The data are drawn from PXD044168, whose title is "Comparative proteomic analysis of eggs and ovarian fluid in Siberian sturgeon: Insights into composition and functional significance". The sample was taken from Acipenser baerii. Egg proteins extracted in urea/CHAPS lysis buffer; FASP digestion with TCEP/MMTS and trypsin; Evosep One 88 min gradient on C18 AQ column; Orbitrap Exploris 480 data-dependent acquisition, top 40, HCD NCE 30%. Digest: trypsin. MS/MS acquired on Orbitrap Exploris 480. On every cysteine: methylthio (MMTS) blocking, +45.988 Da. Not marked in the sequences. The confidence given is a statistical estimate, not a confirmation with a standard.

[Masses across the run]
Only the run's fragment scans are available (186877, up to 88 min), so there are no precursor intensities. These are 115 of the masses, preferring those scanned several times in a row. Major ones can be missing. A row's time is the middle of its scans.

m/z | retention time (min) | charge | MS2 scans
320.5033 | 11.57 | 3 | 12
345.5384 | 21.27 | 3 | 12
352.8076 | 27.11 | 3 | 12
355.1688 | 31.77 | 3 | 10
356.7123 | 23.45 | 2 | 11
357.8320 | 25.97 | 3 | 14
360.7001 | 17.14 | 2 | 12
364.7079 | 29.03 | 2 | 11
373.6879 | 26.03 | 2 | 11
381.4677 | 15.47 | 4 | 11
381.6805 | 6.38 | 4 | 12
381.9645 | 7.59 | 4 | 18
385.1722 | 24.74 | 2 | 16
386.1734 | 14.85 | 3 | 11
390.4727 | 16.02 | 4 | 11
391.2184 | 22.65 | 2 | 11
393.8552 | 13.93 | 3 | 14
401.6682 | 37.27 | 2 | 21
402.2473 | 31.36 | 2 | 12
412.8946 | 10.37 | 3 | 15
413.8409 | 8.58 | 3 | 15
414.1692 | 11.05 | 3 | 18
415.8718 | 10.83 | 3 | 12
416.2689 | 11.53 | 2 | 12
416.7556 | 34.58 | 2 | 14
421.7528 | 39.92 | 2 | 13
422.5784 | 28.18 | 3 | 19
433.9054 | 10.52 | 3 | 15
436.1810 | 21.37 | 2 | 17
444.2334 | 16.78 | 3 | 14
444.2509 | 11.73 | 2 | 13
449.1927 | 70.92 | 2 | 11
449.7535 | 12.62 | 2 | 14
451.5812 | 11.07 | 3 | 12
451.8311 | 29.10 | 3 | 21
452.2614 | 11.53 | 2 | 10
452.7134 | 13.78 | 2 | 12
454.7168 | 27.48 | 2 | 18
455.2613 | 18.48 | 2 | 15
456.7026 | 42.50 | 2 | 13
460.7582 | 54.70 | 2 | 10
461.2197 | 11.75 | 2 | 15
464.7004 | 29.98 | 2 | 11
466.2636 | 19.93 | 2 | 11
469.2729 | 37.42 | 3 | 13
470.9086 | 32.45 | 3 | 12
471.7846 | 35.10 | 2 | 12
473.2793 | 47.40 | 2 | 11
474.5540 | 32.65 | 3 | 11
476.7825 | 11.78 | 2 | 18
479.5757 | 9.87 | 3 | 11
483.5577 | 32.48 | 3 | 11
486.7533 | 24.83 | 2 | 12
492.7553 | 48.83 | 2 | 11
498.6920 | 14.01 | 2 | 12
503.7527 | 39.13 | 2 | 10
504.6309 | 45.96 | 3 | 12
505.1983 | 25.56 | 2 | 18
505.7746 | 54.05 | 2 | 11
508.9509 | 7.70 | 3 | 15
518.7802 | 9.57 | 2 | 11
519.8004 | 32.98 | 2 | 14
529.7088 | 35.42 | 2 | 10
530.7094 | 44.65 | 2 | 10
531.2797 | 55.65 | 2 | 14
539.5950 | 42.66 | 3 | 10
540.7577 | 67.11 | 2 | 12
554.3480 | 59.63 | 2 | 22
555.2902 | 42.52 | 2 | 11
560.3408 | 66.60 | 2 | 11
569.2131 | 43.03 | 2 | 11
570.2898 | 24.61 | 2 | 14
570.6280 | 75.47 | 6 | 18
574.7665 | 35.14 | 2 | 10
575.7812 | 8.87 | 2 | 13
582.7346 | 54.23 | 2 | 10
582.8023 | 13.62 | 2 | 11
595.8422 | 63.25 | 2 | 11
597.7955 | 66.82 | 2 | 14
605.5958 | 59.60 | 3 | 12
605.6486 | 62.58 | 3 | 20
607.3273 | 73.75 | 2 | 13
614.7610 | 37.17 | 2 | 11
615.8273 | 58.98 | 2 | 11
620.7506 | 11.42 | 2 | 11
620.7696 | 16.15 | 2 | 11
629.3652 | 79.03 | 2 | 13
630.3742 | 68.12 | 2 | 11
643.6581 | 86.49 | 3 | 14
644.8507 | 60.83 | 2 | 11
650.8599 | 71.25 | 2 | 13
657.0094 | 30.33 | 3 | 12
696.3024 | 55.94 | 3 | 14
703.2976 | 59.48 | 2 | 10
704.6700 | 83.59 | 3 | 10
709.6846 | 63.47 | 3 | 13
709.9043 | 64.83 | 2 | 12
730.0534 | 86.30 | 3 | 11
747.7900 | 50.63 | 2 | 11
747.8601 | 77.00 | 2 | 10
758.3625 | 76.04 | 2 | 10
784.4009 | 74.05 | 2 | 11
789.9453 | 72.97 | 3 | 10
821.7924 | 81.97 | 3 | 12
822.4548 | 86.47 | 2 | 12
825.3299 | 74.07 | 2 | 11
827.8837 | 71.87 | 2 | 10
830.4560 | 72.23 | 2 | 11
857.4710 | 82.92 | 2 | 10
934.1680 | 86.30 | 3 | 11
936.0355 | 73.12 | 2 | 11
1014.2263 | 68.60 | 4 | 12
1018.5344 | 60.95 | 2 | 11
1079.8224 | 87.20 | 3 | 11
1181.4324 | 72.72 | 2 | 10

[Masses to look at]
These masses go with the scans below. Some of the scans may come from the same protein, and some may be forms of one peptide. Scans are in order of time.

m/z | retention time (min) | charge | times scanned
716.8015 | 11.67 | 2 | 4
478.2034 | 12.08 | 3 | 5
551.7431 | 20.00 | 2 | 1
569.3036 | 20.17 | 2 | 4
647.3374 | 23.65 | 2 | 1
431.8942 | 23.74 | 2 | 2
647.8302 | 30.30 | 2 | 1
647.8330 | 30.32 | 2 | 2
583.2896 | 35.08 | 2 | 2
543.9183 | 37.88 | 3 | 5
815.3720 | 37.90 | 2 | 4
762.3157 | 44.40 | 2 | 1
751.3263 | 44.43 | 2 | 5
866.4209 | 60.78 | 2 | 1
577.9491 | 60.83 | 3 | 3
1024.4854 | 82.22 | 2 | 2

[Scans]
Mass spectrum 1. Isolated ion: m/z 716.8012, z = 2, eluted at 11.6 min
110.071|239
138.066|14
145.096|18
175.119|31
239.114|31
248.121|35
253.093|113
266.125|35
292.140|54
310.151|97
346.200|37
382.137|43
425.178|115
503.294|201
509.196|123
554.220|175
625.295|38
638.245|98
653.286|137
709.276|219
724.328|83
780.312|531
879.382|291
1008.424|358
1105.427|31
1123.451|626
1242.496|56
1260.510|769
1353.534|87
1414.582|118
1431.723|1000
Proposed sequence: TAHDEVAAEGQCR - 0.99
Source protein: Ubiquitin carboxyl-terminal hydrolase (Uchl1, A0AAD8LV68, Acipenser oxyrinchus)
Ion assignments:
y1 175.119
y4 509.196
y5 638.245
y6 709.276
y7 780.312
y8 879.382
y9 1008.424
y10 1123.451
y11 1260.510
b3 310.151
b4 425.178
b5 554.220
b6 653.286
b7 724.328
y11-18 1242.496
b3-18 292.140
a2 145.096
a6 625.295
internal HD 253.093
internal HDE 382.137
immonium H 110.071

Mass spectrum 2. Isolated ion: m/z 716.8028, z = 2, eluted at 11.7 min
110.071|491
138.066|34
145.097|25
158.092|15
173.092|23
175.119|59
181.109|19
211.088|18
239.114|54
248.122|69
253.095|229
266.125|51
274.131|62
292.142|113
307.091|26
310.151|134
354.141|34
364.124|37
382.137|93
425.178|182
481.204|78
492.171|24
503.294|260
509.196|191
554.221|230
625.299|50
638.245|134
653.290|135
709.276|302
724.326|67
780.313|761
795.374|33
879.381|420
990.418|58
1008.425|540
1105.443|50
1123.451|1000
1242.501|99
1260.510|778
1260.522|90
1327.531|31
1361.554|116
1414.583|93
Same precursor as scan 1 and at about the same time. Recurring here: scan 1's y4, y5, y6, y7, y8, y9, y10 and y11.
Proposed sequence: TAHDEVAAEGQCR - 0.99
Source protein: Ubiquitin carboxyl-terminal hydrolase (Uchl1, A0AAD8LV68, Acipenser oxyrinchus)
Ion assignments:
y1 175.119
y4 509.196
y5 638.245
y6 709.276
y7 780.313
y8 879.381
y9 1008.425
y10 1123.451
y11 1260.510
b2 173.092
b3 310.151
b4 425.178
b5 554.221
b6 653.290
b7 724.326
y1-17 158.092
y2-17 307.091
y4-17 492.171
y9-18 990.418
y10-18 1105.443
y11-18 1242.501
b3-18 292.142
a2 145.097
a6 625.299
internal HD 253.095
internal HDE-18 364.124
internal HDE 382.137
internal HDEV 481.204
immonium H 110.071

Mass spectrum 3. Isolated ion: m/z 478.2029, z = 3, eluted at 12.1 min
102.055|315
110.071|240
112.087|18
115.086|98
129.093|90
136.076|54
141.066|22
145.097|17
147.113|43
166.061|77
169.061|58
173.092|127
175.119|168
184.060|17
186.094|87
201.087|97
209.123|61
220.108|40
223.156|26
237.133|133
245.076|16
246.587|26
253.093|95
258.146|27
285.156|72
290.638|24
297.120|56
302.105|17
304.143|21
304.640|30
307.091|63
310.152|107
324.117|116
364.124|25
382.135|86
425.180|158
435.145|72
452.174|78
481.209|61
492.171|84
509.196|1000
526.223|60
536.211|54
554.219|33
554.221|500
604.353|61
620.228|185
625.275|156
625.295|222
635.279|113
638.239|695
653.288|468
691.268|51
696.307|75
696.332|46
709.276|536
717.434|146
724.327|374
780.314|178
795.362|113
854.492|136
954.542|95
The same neutral mass as scan 1, at another charge and at about the same time. The peaks in common include that scan's b5, b6, b7, y1, y4, y5, y6 and y7.
Proposed sequence: TAHDEVAAEGQCR - 0.99
Source protein: Ubiquitin carboxyl-terminal hydrolase (Uchl1, A0AAD8LV68, Acipenser oxyrinchus)
Ion assignments:
y1 175.119
y2 324.117
y3 452.174
y4 509.196
y5 638.239
y6 709.276
y7 780.314
b2 173.092
b3 310.152
b4 425.180
b5 554.221
b6 653.288
b7 724.327
b8 795.362
y2-17 307.091
y3-17 435.145
y4-17 492.171
y4-17^2 246.587
y5-18 620.228
y6-18 691.268
b5-18 536.211
b6-18 635.279
a2 145.097
a5 526.223
a6 625.295
a7 696.332
internal AE 201.087
internal DE 245.076
internal HD 253.093
internal HDE-18 364.124
internal HDE 382.135
immonium E 102.055
immonium H 110.071
immonium R-17 112.087

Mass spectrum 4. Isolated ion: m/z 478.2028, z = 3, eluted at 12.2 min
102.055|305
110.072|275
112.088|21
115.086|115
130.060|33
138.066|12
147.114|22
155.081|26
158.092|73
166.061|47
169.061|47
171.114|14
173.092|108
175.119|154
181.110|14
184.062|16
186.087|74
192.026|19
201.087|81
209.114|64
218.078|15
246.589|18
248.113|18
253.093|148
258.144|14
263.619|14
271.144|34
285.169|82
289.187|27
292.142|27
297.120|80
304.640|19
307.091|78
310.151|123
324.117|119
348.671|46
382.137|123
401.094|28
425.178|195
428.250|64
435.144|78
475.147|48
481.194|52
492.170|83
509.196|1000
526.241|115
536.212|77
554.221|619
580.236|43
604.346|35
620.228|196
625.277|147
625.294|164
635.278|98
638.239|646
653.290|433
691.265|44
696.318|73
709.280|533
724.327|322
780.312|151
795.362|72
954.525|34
Same precursor as scan 3 and at about the same time. The peaks in common include scan 3's b7, b8, y1, y2, y4, y5, y6 and y7.
Proposed sequence: TAHDEVAAEGQCR - 0.99
Source protein: Ubiquitin carboxyl-terminal hydrolase (Uchl1, A0AAD8LV68, Acipenser oxyrinchus)
Ion assignments:
y1 175.119
y2 324.117
y4 509.196
y5 638.239
y6 709.280
y7 780.312
b2 173.092
b3 310.151
b4 425.178
b5 554.221
b6 653.290
b7 724.327
b8 795.362
y1-17 158.092
y2-17 307.091
y3-17 435.144
y3-17^2 218.078
y4-17 492.170
y4-17^2 246.589
y5-18 620.228
y6-18 691.265
b2-18 155.081
b3-18 292.142
b5-18 536.212
b6-18 635.278
a6 625.294
internal VA 171.114
internal GQ 186.087
internal AE 201.087
internal HD 253.093
internal HDE 382.137
immonium E 102.055
immonium H 110.072
immonium R-17 112.088

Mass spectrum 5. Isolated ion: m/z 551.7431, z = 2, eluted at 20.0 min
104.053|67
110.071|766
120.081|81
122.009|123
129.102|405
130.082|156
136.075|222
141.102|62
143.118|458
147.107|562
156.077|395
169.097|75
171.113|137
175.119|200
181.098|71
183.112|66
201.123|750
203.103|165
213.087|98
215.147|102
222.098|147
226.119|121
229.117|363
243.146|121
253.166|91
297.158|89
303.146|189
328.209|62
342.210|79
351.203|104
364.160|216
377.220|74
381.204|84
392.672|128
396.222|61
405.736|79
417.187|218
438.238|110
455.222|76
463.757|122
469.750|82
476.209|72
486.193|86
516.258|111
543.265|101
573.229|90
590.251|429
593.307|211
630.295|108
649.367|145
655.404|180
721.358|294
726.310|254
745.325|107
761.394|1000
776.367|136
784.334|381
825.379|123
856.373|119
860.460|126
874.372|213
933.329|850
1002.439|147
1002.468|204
Proposed sequence: VEEDNVNFH - 0.99
Source protein: Ubiquitin carboxyl-terminal hydrolase (Uchl1, A0AAD8LV68, Acipenser oxyrinchus)
Ion assignments:
y1 156.077
y2 303.146
y3 417.187
y4 516.258
y5 630.295
y6 745.325
y7 874.372
b2 229.117
y6-18^2 364.160
y7-18 856.373
a2 201.123
immonium H 110.071
immonium F 120.081

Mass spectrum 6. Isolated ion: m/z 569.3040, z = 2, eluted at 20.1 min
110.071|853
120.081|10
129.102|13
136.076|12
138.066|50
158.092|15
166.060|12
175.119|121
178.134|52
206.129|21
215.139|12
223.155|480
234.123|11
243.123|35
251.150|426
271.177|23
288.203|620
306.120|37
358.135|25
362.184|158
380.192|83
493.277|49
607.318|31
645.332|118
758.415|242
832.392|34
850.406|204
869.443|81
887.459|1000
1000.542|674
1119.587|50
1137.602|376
Proposed sequence: HLEINQDIR - 0.99
Source protein: Ubiquitin carboxyl-terminal hydrolase (Uchl1, A0AAD8LV68, Acipenser oxyrinchus)
Ion assignments:
y1 175.119
y2 288.203
y5 645.332
y6 758.415
y7 887.459
y8 1000.542
b2 251.150
b3 380.192
b4 493.277
b5 607.318
b7 850.406
y1-17 158.092
y2-17 271.177
y7-18 869.443
b3-18 362.184
b7-18 832.392
a2 223.155
precursor 1137.602
internal NQD 358.135
immonium H 110.071

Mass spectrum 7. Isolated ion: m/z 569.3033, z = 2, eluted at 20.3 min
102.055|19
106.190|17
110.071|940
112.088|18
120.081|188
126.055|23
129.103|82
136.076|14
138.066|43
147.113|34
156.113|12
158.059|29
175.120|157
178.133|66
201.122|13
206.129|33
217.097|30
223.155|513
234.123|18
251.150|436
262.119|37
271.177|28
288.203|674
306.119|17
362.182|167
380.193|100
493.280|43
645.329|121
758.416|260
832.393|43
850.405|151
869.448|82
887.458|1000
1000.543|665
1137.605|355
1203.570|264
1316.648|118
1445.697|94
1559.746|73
The same precursor as scan 6 and at about the same time. The peaks in common include that scan's b4, b7, y1, y2, y5, y6, y7 and y8.
Proposed sequence: HLEINQDIR - 0.99
Source protein: Ubiquitin carboxyl-terminal hydrolase (Uchl1, A0AAD8LV68, Acipenser oxyrinchus)
Ion assignments:
y1 175.120
y2 288.203
y5 645.329
y6 758.416
y7 887.458
y8 1000.543
b2 251.150
b3 380.193
b4 493.280
b7 850.405
y2-17 271.177
y7-18 869.448
b3-18 362.182
b7-18 832.393
a2 223.155
precursor 1137.605
immonium E 102.055
immonium H 110.071
immonium R-17 112.088

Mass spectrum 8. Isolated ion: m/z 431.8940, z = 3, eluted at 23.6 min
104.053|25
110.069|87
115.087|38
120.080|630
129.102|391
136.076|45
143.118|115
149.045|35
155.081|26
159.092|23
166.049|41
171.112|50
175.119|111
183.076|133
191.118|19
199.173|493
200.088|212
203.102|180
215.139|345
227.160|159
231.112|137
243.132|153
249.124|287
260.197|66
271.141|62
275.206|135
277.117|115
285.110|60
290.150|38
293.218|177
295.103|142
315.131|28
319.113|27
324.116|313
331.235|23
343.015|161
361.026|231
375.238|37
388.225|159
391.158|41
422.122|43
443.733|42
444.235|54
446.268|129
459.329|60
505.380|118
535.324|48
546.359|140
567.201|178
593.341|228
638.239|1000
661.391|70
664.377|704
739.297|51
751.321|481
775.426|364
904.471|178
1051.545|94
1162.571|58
Proposed sequence: LEFENDSALKK - 0.99
Source protein: Ubiquitin carboxyl-terminal hydrolase (Uchl1, A0AAD8LV68, Acipenser oxyrinchus)
Ion assignments:
y2 275.206
y4 459.329
y5 546.359
y6 661.391
y7 775.426
y7^2 388.225
y8 904.471
y9 1051.545
b2 243.132
y1-18 129.102
y8-18^2 443.733
y8-17^2 444.235
y10-18 1162.571
a2 215.139
internal FEN 391.158
immonium F 120.080

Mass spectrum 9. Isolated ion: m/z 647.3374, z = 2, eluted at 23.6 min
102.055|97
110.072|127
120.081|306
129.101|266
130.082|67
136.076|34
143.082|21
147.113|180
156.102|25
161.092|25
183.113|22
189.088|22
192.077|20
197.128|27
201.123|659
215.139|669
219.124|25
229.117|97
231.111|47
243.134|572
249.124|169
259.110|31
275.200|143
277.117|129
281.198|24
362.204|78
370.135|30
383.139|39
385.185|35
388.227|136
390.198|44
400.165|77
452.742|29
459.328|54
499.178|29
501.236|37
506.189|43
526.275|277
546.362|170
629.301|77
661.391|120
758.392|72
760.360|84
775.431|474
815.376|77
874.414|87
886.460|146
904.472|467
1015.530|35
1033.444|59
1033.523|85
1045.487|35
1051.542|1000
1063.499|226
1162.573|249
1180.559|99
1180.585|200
The same neutral mass as scan 8, at another charge and at about the same time. Recurring here: scan 8's b2, y4, y5, y6, y7, y8 and y9.
Proposed sequence: LEFENDSALKK - 0.99
Source protein: Ubiquitin carboxyl-terminal hydrolase (Uchl1, A0AAD8LV68, Acipenser oxyrinchus)
Ion assignments:
y1 147.113
y4 459.328
y5 546.362
y6 661.391
y7 775.431
y8 904.472
y8^2 452.742
y9 1051.542
y9^2 526.275
y10 1180.585
b2 243.134
b3 390.198
y1-18 129.101
y8-18 886.460
y9-18 1033.523
y10-18 1162.573
b4-18 501.236
a2 215.139
a3 362.204
internal EF-28 249.124
internal EF-18 259.110
internal EF 277.117
internal FEND 506.189
immonium E 102.055
immonium F 120.081

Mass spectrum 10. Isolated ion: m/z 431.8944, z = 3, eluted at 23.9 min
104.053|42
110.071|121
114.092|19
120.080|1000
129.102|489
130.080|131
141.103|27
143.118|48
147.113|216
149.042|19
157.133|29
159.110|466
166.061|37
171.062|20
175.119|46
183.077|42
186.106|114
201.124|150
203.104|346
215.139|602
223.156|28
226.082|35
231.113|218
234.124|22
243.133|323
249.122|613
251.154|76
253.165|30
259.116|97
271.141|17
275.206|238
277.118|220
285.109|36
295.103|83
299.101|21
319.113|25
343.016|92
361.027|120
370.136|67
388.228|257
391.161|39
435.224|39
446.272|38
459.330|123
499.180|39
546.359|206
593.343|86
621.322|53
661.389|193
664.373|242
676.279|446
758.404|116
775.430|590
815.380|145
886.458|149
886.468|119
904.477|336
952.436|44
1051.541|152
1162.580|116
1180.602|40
Same neutral mass as scan 9, at another charge and at about the same time. Recurring here: that scan's b2, y1, y4, y5, y6, y7, y8 and y9.
Proposed sequence: LEFENDSALKK - 0.99
Source protein: Ubiquitin carboxyl-terminal hydrolase (Uchl1, A0AAD8LV68, Acipenser oxyrinchus)
Ion assignments:
y1 147.113
y2 275.206
y4 459.330
y5 546.359
y6 661.389
y7 775.430
y8 904.477
y9 1051.541
b2 243.133
y1-18 129.102
y7-17 758.404
y8-18 886.458
y10-18 1162.580
a2 215.139
internal EF-28 249.122
internal EF 277.118
internal FEN 391.161
immonium F 120.080

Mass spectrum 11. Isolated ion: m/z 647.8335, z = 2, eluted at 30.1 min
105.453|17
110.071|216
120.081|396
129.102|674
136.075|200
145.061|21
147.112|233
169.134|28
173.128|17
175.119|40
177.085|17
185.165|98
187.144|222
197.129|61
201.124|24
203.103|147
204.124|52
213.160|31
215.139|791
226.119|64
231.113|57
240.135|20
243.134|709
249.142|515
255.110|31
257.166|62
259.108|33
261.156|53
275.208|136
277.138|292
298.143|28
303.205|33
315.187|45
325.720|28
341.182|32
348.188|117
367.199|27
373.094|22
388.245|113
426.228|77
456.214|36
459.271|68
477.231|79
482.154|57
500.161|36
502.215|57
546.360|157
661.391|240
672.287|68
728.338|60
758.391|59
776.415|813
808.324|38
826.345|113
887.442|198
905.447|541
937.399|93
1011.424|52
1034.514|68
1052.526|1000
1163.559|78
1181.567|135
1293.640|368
Against scan 10, this peptide measures about 0.99 Da heavier. Shared peaks include scan 10's b2, y1, y2, y5 and y6. Shifted by that mass: that scan's y7 to 776.415, y9 to 1052.526.
Proposed sequence: LEFEN[+0.9840]DSALKK - 0.99
Source protein: Ubiquitin carboxyl-terminal hydrolase (Uchl1, A0AAD8LV68, Acipenser oxyrinchus)
Ion assignments:
y1 147.112
y2 275.208
y5 546.360
y6 661.391
y7 776.415
y9 1052.526
y10 1181.567
b2 243.134
y1-18 129.102
y8-18 887.442
y9-18 1034.514
y10-18 1163.559
a2 215.139
immonium F 120.081

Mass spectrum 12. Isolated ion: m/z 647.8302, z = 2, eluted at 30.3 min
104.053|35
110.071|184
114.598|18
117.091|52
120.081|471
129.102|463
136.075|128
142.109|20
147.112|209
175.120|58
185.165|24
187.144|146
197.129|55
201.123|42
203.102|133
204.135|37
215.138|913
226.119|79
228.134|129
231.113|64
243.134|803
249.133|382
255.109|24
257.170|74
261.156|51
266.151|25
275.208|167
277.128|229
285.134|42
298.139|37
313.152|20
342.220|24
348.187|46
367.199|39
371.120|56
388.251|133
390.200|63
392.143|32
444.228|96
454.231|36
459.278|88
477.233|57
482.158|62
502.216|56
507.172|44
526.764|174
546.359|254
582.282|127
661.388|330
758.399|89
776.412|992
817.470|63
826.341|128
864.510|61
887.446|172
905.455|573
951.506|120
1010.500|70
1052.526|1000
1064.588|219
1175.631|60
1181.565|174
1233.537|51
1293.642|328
The same precursor as scan 11 and at about the same time. Shared peaks include scan 11's b2, y1, y2, y5, y6, y7, y9 and y10.
Proposed sequence: LEFEN[+0.9840]DSALKK - 0.99
Source protein: Ubiquitin carboxyl-terminal hydrolase (Uchl1, A0AAD8LV68, Acipenser oxyrinchus)
Ion assignments:
y1 147.112
y2 275.208
y5 546.359
y6 661.388
y7 776.412
y8 905.455
y9 1052.526
y9^2 526.764
y10 1181.565
b2 243.134
b3 390.200
y1-18 129.102
y7-18 758.399
y8-18 887.446
y8-18^2 444.228
y10-18^2 582.282
a2 215.138
internal FEN[+0.9840] 392.143
internal FEN[+0.9840]D 507.172
immonium F 120.081

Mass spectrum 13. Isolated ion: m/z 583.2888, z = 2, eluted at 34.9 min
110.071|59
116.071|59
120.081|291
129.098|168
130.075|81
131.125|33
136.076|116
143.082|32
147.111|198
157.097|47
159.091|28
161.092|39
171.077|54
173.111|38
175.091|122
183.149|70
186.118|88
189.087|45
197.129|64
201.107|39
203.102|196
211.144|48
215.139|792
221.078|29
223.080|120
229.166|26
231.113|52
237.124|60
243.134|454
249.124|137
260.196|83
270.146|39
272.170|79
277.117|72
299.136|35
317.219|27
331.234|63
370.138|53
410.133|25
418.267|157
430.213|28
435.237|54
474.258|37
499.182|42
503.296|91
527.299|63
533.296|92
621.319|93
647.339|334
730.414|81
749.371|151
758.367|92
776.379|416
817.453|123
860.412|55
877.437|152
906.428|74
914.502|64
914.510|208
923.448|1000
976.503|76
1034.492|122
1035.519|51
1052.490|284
Relative to scan 8, this peptide measures about 128.10 Da lighter. Recurring here: scan 8's b2. Moved by the same mass: that scan's y2 to 147.111 (y1 here), y4 to 331.234 (y3 here), y5 to 418.267 (y4 here), y6 to 533.296 (y5 here), y7 to 647.339 (y6 here).
Proposed sequence: LEFENDSALK - 0.99
Source protein: Ubiquitin carboxyl-terminal hydrolase (Uchl1, A0AAD8LV68, Acipenser oxyrinchus)
Ion assignments:
y1 147.111
y2 260.196
y3 331.234
y4 418.267
y5 533.296
y6 647.339
y7 776.379
y8 923.448
y9 1052.490
b2 243.134
y7-18 758.367
y8-17 906.428
a2 215.139
internal EF-28 249.124
internal EF 277.117
immonium F 120.081

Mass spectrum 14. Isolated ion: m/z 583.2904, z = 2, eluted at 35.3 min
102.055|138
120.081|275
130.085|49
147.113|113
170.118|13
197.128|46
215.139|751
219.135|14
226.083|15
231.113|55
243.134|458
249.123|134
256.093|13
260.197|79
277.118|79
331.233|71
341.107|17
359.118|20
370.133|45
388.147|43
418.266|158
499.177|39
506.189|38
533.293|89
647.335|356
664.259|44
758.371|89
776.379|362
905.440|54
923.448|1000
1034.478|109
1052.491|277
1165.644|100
The same precursor as scan 13 and at about the same time. The peaks in common include scan 13's y2, y3, y4, y5, y6, y7, y8 and y9.
Proposed sequence: LEFENDSALK - 0.99
Source protein: Ubiquitin carboxyl-terminal hydrolase (Uchl1, A0AAD8LV68, Acipenser oxyrinchus)
Ion assignments:
y1 147.113
y2 260.197
y3 331.233
y4 418.266
y5 533.293
y6 647.335
y7 776.379
y8 923.448
y9 1052.491
b2 243.134
y1-17 130.085
y7-18 758.371
y8-18 905.440
y9-18 1034.478
a2 215.139
internal EF-28 249.123
internal EF 277.118
internal END-18 341.107
internal END 359.118
internal NDSA 388.147
internal FEND 506.189
immonium E 102.055
immonium F 120.081

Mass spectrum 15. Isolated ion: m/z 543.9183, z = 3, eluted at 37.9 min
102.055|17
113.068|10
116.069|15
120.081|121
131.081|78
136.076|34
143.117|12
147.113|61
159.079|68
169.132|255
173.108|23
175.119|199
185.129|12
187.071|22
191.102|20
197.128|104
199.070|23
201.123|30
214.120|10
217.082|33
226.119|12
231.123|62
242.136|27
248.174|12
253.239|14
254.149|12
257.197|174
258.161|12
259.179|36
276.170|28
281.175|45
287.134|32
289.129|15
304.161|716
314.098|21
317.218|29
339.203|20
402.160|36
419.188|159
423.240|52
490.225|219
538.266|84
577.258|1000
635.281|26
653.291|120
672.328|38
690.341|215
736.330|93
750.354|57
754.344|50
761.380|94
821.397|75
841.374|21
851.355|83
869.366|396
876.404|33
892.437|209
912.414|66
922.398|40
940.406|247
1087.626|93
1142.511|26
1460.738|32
Proposed sequence: KFFDDTDALSADER - 0.99
Source protein: Ubiquitin carboxyl-terminal hydrolase (Uchl1, A0AAD8LV68, Acipenser oxyrinchus)
Ion assignments:
y1 175.119
y2 304.161
y3 419.188
y4 490.225
y5 577.258
y5^2 289.129
y6 690.341
y7 761.380
y8 876.404
b2 276.170
b3 423.240
b4 538.266
b5 653.291
b6 754.344
b7 869.366
b8 940.406
y2-17 287.134
y3-17 402.160
y6-18 672.328
b2-18 258.161
b5-18 635.281
b6-18 736.330
b7-18 851.355
b8-18 922.398
a2 248.174
a7 841.374
a8 912.414
internal AL 185.129
internal DA 187.071
internal DT-18 199.070
internal LS 201.123
internal DT 217.082
immonium E 102.055
immonium F 120.081

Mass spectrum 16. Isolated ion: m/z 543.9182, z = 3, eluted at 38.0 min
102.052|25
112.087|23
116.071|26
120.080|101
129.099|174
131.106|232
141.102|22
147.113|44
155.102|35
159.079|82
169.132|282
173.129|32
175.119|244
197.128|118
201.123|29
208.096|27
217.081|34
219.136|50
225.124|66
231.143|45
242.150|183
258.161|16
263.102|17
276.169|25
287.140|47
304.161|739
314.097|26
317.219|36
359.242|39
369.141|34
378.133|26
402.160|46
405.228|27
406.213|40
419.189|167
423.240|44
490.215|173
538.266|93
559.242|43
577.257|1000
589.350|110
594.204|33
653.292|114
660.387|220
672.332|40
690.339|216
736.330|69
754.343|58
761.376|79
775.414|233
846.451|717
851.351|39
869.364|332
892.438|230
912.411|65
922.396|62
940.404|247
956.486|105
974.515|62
The same precursor as scan 15 and at about the same time. Recurring here: that scan's b7, b8, y1, y2, y3, y5, y6 and y7.
Proposed sequence: KFFDDTDALSADER - 0.99
Source protein: Ubiquitin carboxyl-terminal hydrolase (Uchl1, A0AAD8LV68, Acipenser oxyrinchus)
Ion assignments:
y1 175.119
y2 304.161
y3 419.189
y5 577.257
y6 690.339
y7 761.376
b2 276.169
b3 423.240
b4 538.266
b5 653.292
b6 754.343
b7 869.364
b8 940.404
y3-17 402.160
y5-18 559.242
y6-18 672.332
b2-18 258.161
b3-18 405.228
b3-17 406.213
b6-18 736.330
b7-18 851.351
b8-18 922.396
a8 912.411
internal LS-28 173.129
internal LS 201.123
internal DT 217.081
internal FD 263.102
immonium R-17 112.087
immonium F 120.080
Probably mixed in: IQADAVMALR, charge 2, m/z 544.30; its peaks: b2 242.150, y3 359.242, y5 589.350, y6 660.387, y7 775.414, y8 846.451

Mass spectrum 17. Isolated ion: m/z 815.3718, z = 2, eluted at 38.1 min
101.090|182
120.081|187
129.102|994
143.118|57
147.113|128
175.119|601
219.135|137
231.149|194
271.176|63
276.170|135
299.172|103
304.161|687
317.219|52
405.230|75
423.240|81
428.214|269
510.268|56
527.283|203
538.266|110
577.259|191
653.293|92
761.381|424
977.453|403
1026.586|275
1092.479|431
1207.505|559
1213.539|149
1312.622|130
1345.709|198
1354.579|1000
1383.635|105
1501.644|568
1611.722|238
Same neutral mass as scan 16, in a different charge state and at about the same time. The peaks in common include that scan's b2, b3, b4, b5, y1, y2, y5 and y7.
Proposed sequence: KFFDDTDALSADER - 0.99
Source protein: Ubiquitin carboxyl-terminal hydrolase (Uchl1, A0AAD8LV68, Acipenser oxyrinchus)
Ion assignments:
y1 175.119
y2 304.161
y5 577.259
y7 761.381
y9 977.453
y10 1092.479
y11 1207.505
y12 1354.579
y13 1501.644
b2 276.170
b3 423.240
b4 538.266
b5 653.293
b3-18 405.230
a4 510.268
immonium F 120.081

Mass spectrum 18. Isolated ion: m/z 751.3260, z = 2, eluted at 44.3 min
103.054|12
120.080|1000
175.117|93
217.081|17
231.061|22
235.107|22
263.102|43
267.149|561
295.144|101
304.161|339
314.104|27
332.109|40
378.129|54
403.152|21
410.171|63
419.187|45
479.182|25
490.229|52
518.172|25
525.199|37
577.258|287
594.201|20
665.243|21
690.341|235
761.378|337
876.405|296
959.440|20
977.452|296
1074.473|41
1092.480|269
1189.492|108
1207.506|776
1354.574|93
Relative to scan 17, the neutral mass is about 128.09 Da lighter. Shared peaks include that scan's y1, y2, y5, y7, y9, y10, y11 and y12. Moved by the same mass: that scan's b3 to 295.144 (b2 here), b4 to 410.171 (b3 here), b5 to 525.199 (b4 here).
Proposed sequence: FFDDTDALSADER - 0.99
Source protein: Ubiquitin carboxyl-terminal hydrolase (Uchl1, A0AAD8LV68, Acipenser oxyrinchus)
Ion assignments:
y1 175.117
y2 304.161
y3 419.187
y4 490.229
y5 577.258
y6 690.341
y7 761.378
y8 876.405
y9 977.452
y10 1092.480
y11 1207.506
y12 1354.574
b2 295.144
b3 410.171
b4 525.199
y9-18 959.440
y10-18 1074.473
y11-18 1189.492
a2 267.149
internal DT 217.081
internal DD 231.061
internal FD-28 235.107
internal FD 263.102
internal DDT 332.109
internal FDD 378.129
immonium F 120.080

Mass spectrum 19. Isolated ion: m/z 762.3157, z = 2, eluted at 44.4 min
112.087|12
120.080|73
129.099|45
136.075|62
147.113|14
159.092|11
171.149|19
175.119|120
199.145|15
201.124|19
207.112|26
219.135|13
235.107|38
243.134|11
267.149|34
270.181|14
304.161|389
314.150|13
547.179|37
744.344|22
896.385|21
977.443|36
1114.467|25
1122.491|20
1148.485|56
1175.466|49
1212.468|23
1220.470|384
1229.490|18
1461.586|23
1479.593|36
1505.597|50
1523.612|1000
Proposed sequence: FFDDTDALSADER and a sodium ion in place of a proton (+21.982 Da), position not fixed by the fragments - 0.40
Source protein: Ubiquitin carboxyl-terminal hydrolase (Uchl1, A0AAD8LV68, Acipenser oxyrinchus), if the peptide is right
Ion assignments:
y1 175.119
y2 304.161
y9 977.443
y10 1114.467
y11 1229.490
b4 547.179
b11 1220.470
y7-17 744.344
y11-17 1212.468
a2 267.149
internal LS 201.124
immonium R-17 112.087
immonium F 120.080

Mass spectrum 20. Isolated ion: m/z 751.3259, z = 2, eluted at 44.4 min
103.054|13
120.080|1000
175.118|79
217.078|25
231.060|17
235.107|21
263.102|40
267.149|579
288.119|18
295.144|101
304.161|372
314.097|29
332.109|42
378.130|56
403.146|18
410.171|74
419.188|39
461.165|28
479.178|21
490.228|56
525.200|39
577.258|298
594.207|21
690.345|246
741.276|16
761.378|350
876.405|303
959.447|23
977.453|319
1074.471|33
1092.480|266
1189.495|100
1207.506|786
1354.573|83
The same precursor as scan 18 and at about the same time. The peaks in common include that scan's y5, y6, y7, y8, y9, y10, y11 and y12.
Proposed sequence: FFDDTDALSADER - 0.99
Source protein: Ubiquitin carboxyl-terminal hydrolase (Uchl1, A0AAD8LV68, Acipenser oxyrinchus)
Ion assignments:
y1 175.118
y2 304.161
y3 419.188
y4 490.228
y5 577.258
y6 690.345
y7 761.378
y8 876.405
y9 977.453
y10 1092.480
y11 1207.506
y12 1354.573
b2 295.144
b3 410.171
b4 525.200
b6 741.276
y9-18 959.447
y10-18 1074.471
y11-18 1189.495
a2 267.149
internal DD 231.060
internal FD-28 235.107
internal FD 263.102
internal TDA 288.119
internal DDT-18 314.097
internal DDT 332.109
internal FDD 378.130
internal DTDA 403.146
internal FDDT 479.178
immonium F 120.080

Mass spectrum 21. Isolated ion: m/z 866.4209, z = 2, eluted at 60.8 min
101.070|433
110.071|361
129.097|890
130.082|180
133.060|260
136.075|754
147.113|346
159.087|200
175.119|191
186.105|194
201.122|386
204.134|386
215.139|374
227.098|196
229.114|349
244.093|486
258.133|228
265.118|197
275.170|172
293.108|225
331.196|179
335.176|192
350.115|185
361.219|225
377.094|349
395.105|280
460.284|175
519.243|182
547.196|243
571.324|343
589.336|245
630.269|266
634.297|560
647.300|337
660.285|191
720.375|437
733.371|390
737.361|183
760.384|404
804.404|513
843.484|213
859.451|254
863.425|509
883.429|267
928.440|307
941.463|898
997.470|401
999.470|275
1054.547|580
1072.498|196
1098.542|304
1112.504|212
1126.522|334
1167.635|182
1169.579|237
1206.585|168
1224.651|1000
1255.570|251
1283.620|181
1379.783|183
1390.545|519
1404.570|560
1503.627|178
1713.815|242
Proposed sequence: SCGTIGLLHAVANNMGK - 0.99
Source protein: Ubiquitin carboxyl-terminal hydrolase (Uchl1, A0AAD8LV68, Acipenser oxyrinchus)
Ion assignments:
y1 147.113
y2 204.134
y3 335.176
y6 634.297
y7 733.371
y8 804.404
y9 941.463
y10 1054.547
y11 1167.635
y12 1224.651
b4 395.105
b9 928.440
b10 999.470
b11 1098.542
b12 1169.579
b13 1283.620
b4-18 377.094
b6-18 547.196
b7-18 660.285
immonium H 110.071

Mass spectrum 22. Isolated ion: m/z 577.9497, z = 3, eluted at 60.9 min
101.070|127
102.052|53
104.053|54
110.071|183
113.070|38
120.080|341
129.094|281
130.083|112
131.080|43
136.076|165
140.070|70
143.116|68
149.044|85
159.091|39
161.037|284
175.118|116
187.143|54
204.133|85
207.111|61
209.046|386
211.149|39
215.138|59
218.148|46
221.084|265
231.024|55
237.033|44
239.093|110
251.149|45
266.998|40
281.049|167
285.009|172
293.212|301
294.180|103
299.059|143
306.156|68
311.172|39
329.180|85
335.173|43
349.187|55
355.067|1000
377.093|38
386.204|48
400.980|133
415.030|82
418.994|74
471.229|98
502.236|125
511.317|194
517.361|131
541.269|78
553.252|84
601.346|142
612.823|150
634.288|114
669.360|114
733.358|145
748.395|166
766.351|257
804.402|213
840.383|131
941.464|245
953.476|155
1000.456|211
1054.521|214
The same neutral mass as scan 21, at another charge and at about the same time. Shared peaks include that scan's y2, y3, y6, y7, y8 and y9.
Proposed sequence: SCGTIGLLHAVANNMGK - 0.99
Source protein: Ubiquitin carboxyl-terminal hydrolase (Uchl1, A0AAD8LV68, Acipenser oxyrinchus)
Ion assignments:
y2 204.133
y3 335.173
y6 634.288
y7 733.358
y8 804.402
y9 941.464
y9^2 471.229
y10 1054.521
y12^2 612.823
y13^2 669.360
y15^2 748.395
b2 237.033
y1-17 130.083
b4-18 377.093
immonium M 104.053
immonium H 110.071

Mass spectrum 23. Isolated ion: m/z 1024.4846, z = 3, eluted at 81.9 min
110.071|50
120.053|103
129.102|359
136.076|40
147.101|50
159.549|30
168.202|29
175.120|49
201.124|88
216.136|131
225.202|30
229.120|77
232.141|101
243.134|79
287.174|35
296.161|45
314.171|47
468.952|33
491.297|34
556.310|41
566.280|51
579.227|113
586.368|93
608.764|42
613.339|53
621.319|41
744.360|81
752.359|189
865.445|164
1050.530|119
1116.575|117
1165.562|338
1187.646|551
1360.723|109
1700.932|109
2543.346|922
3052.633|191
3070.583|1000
Proposed sequence: VEEDNVNFHFITFTNVDGQLYELDGR - 0.90
Source protein: Ubiquitin carboxyl-terminal hydrolase (Uchl1, A0AAD8LV68, Acipenser oxyrinchus)
Ion assignments:
y1 175.120
y2 232.141
y6 752.359
y7 865.445
y9 1050.530
y10 1165.562
b2 229.120
a2 201.124
immonium H 110.071
immonium Y 136.076
Probably mixed in: ELASKPDVDGFLVGGASLKPEFIDIINAR, charge 3, m/z 1024.55; its peaks: b2 243.134, b3 314.171, y5 586.368, y10 1187.646, y16 1700.932

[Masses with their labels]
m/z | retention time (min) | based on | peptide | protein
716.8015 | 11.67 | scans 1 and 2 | TAHDEVAAEGQCR | Uchl1
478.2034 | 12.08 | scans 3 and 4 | TAHDEVAAEGQCR | Uchl1
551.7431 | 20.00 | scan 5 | VEEDNVNFH | Uchl1
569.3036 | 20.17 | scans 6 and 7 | HLEINQDIR | Uchl1
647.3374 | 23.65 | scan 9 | LEFENDSALKK | Uchl1
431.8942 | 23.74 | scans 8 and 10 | LEFENDSALKK | Uchl1
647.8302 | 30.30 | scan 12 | LEFEN[+0.9840]DSALKK | Uchl1
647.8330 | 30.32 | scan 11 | LEFEN[+0.9840]DSALKK | Uchl1
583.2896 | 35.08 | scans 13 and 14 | LEFENDSALK | Uchl1
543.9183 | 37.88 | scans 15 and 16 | KFFDDTDALSADER | Uchl1
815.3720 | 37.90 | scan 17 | KFFDDTDALSADER | Uchl1
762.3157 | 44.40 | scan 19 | FFDDTDALSADER + a sodium ion in place of a proton (+21.982 Da) (site open) (only a guess) | Uchl1, if the peptide is right
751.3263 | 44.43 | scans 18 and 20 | FFDDTDALSADER | Uchl1
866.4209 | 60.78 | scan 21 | SCGTIGLLHAVANNMGK | Uchl1
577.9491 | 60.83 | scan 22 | SCGTIGLLHAVANNMGK | Uchl1
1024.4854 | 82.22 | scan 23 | VEEDNVNFHFITFTNVDGQLYELDGR | Uchl1

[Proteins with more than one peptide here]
- Scans 1, 2, 3, 4, 5, 6, 7, 8, 9, 10, 11, 12, 13, 14, 15, 16, 17, 18, 20, 21, 22 and 23: 9 peptides of Ubiquitin carboxyl-terminal hydrolase (Uchl1, A0AAD8LV68, Acipenser oxyrinchus). These scans cover residues 90-130 and 133-180 of its 224 residues. Scan 19 may belong here too.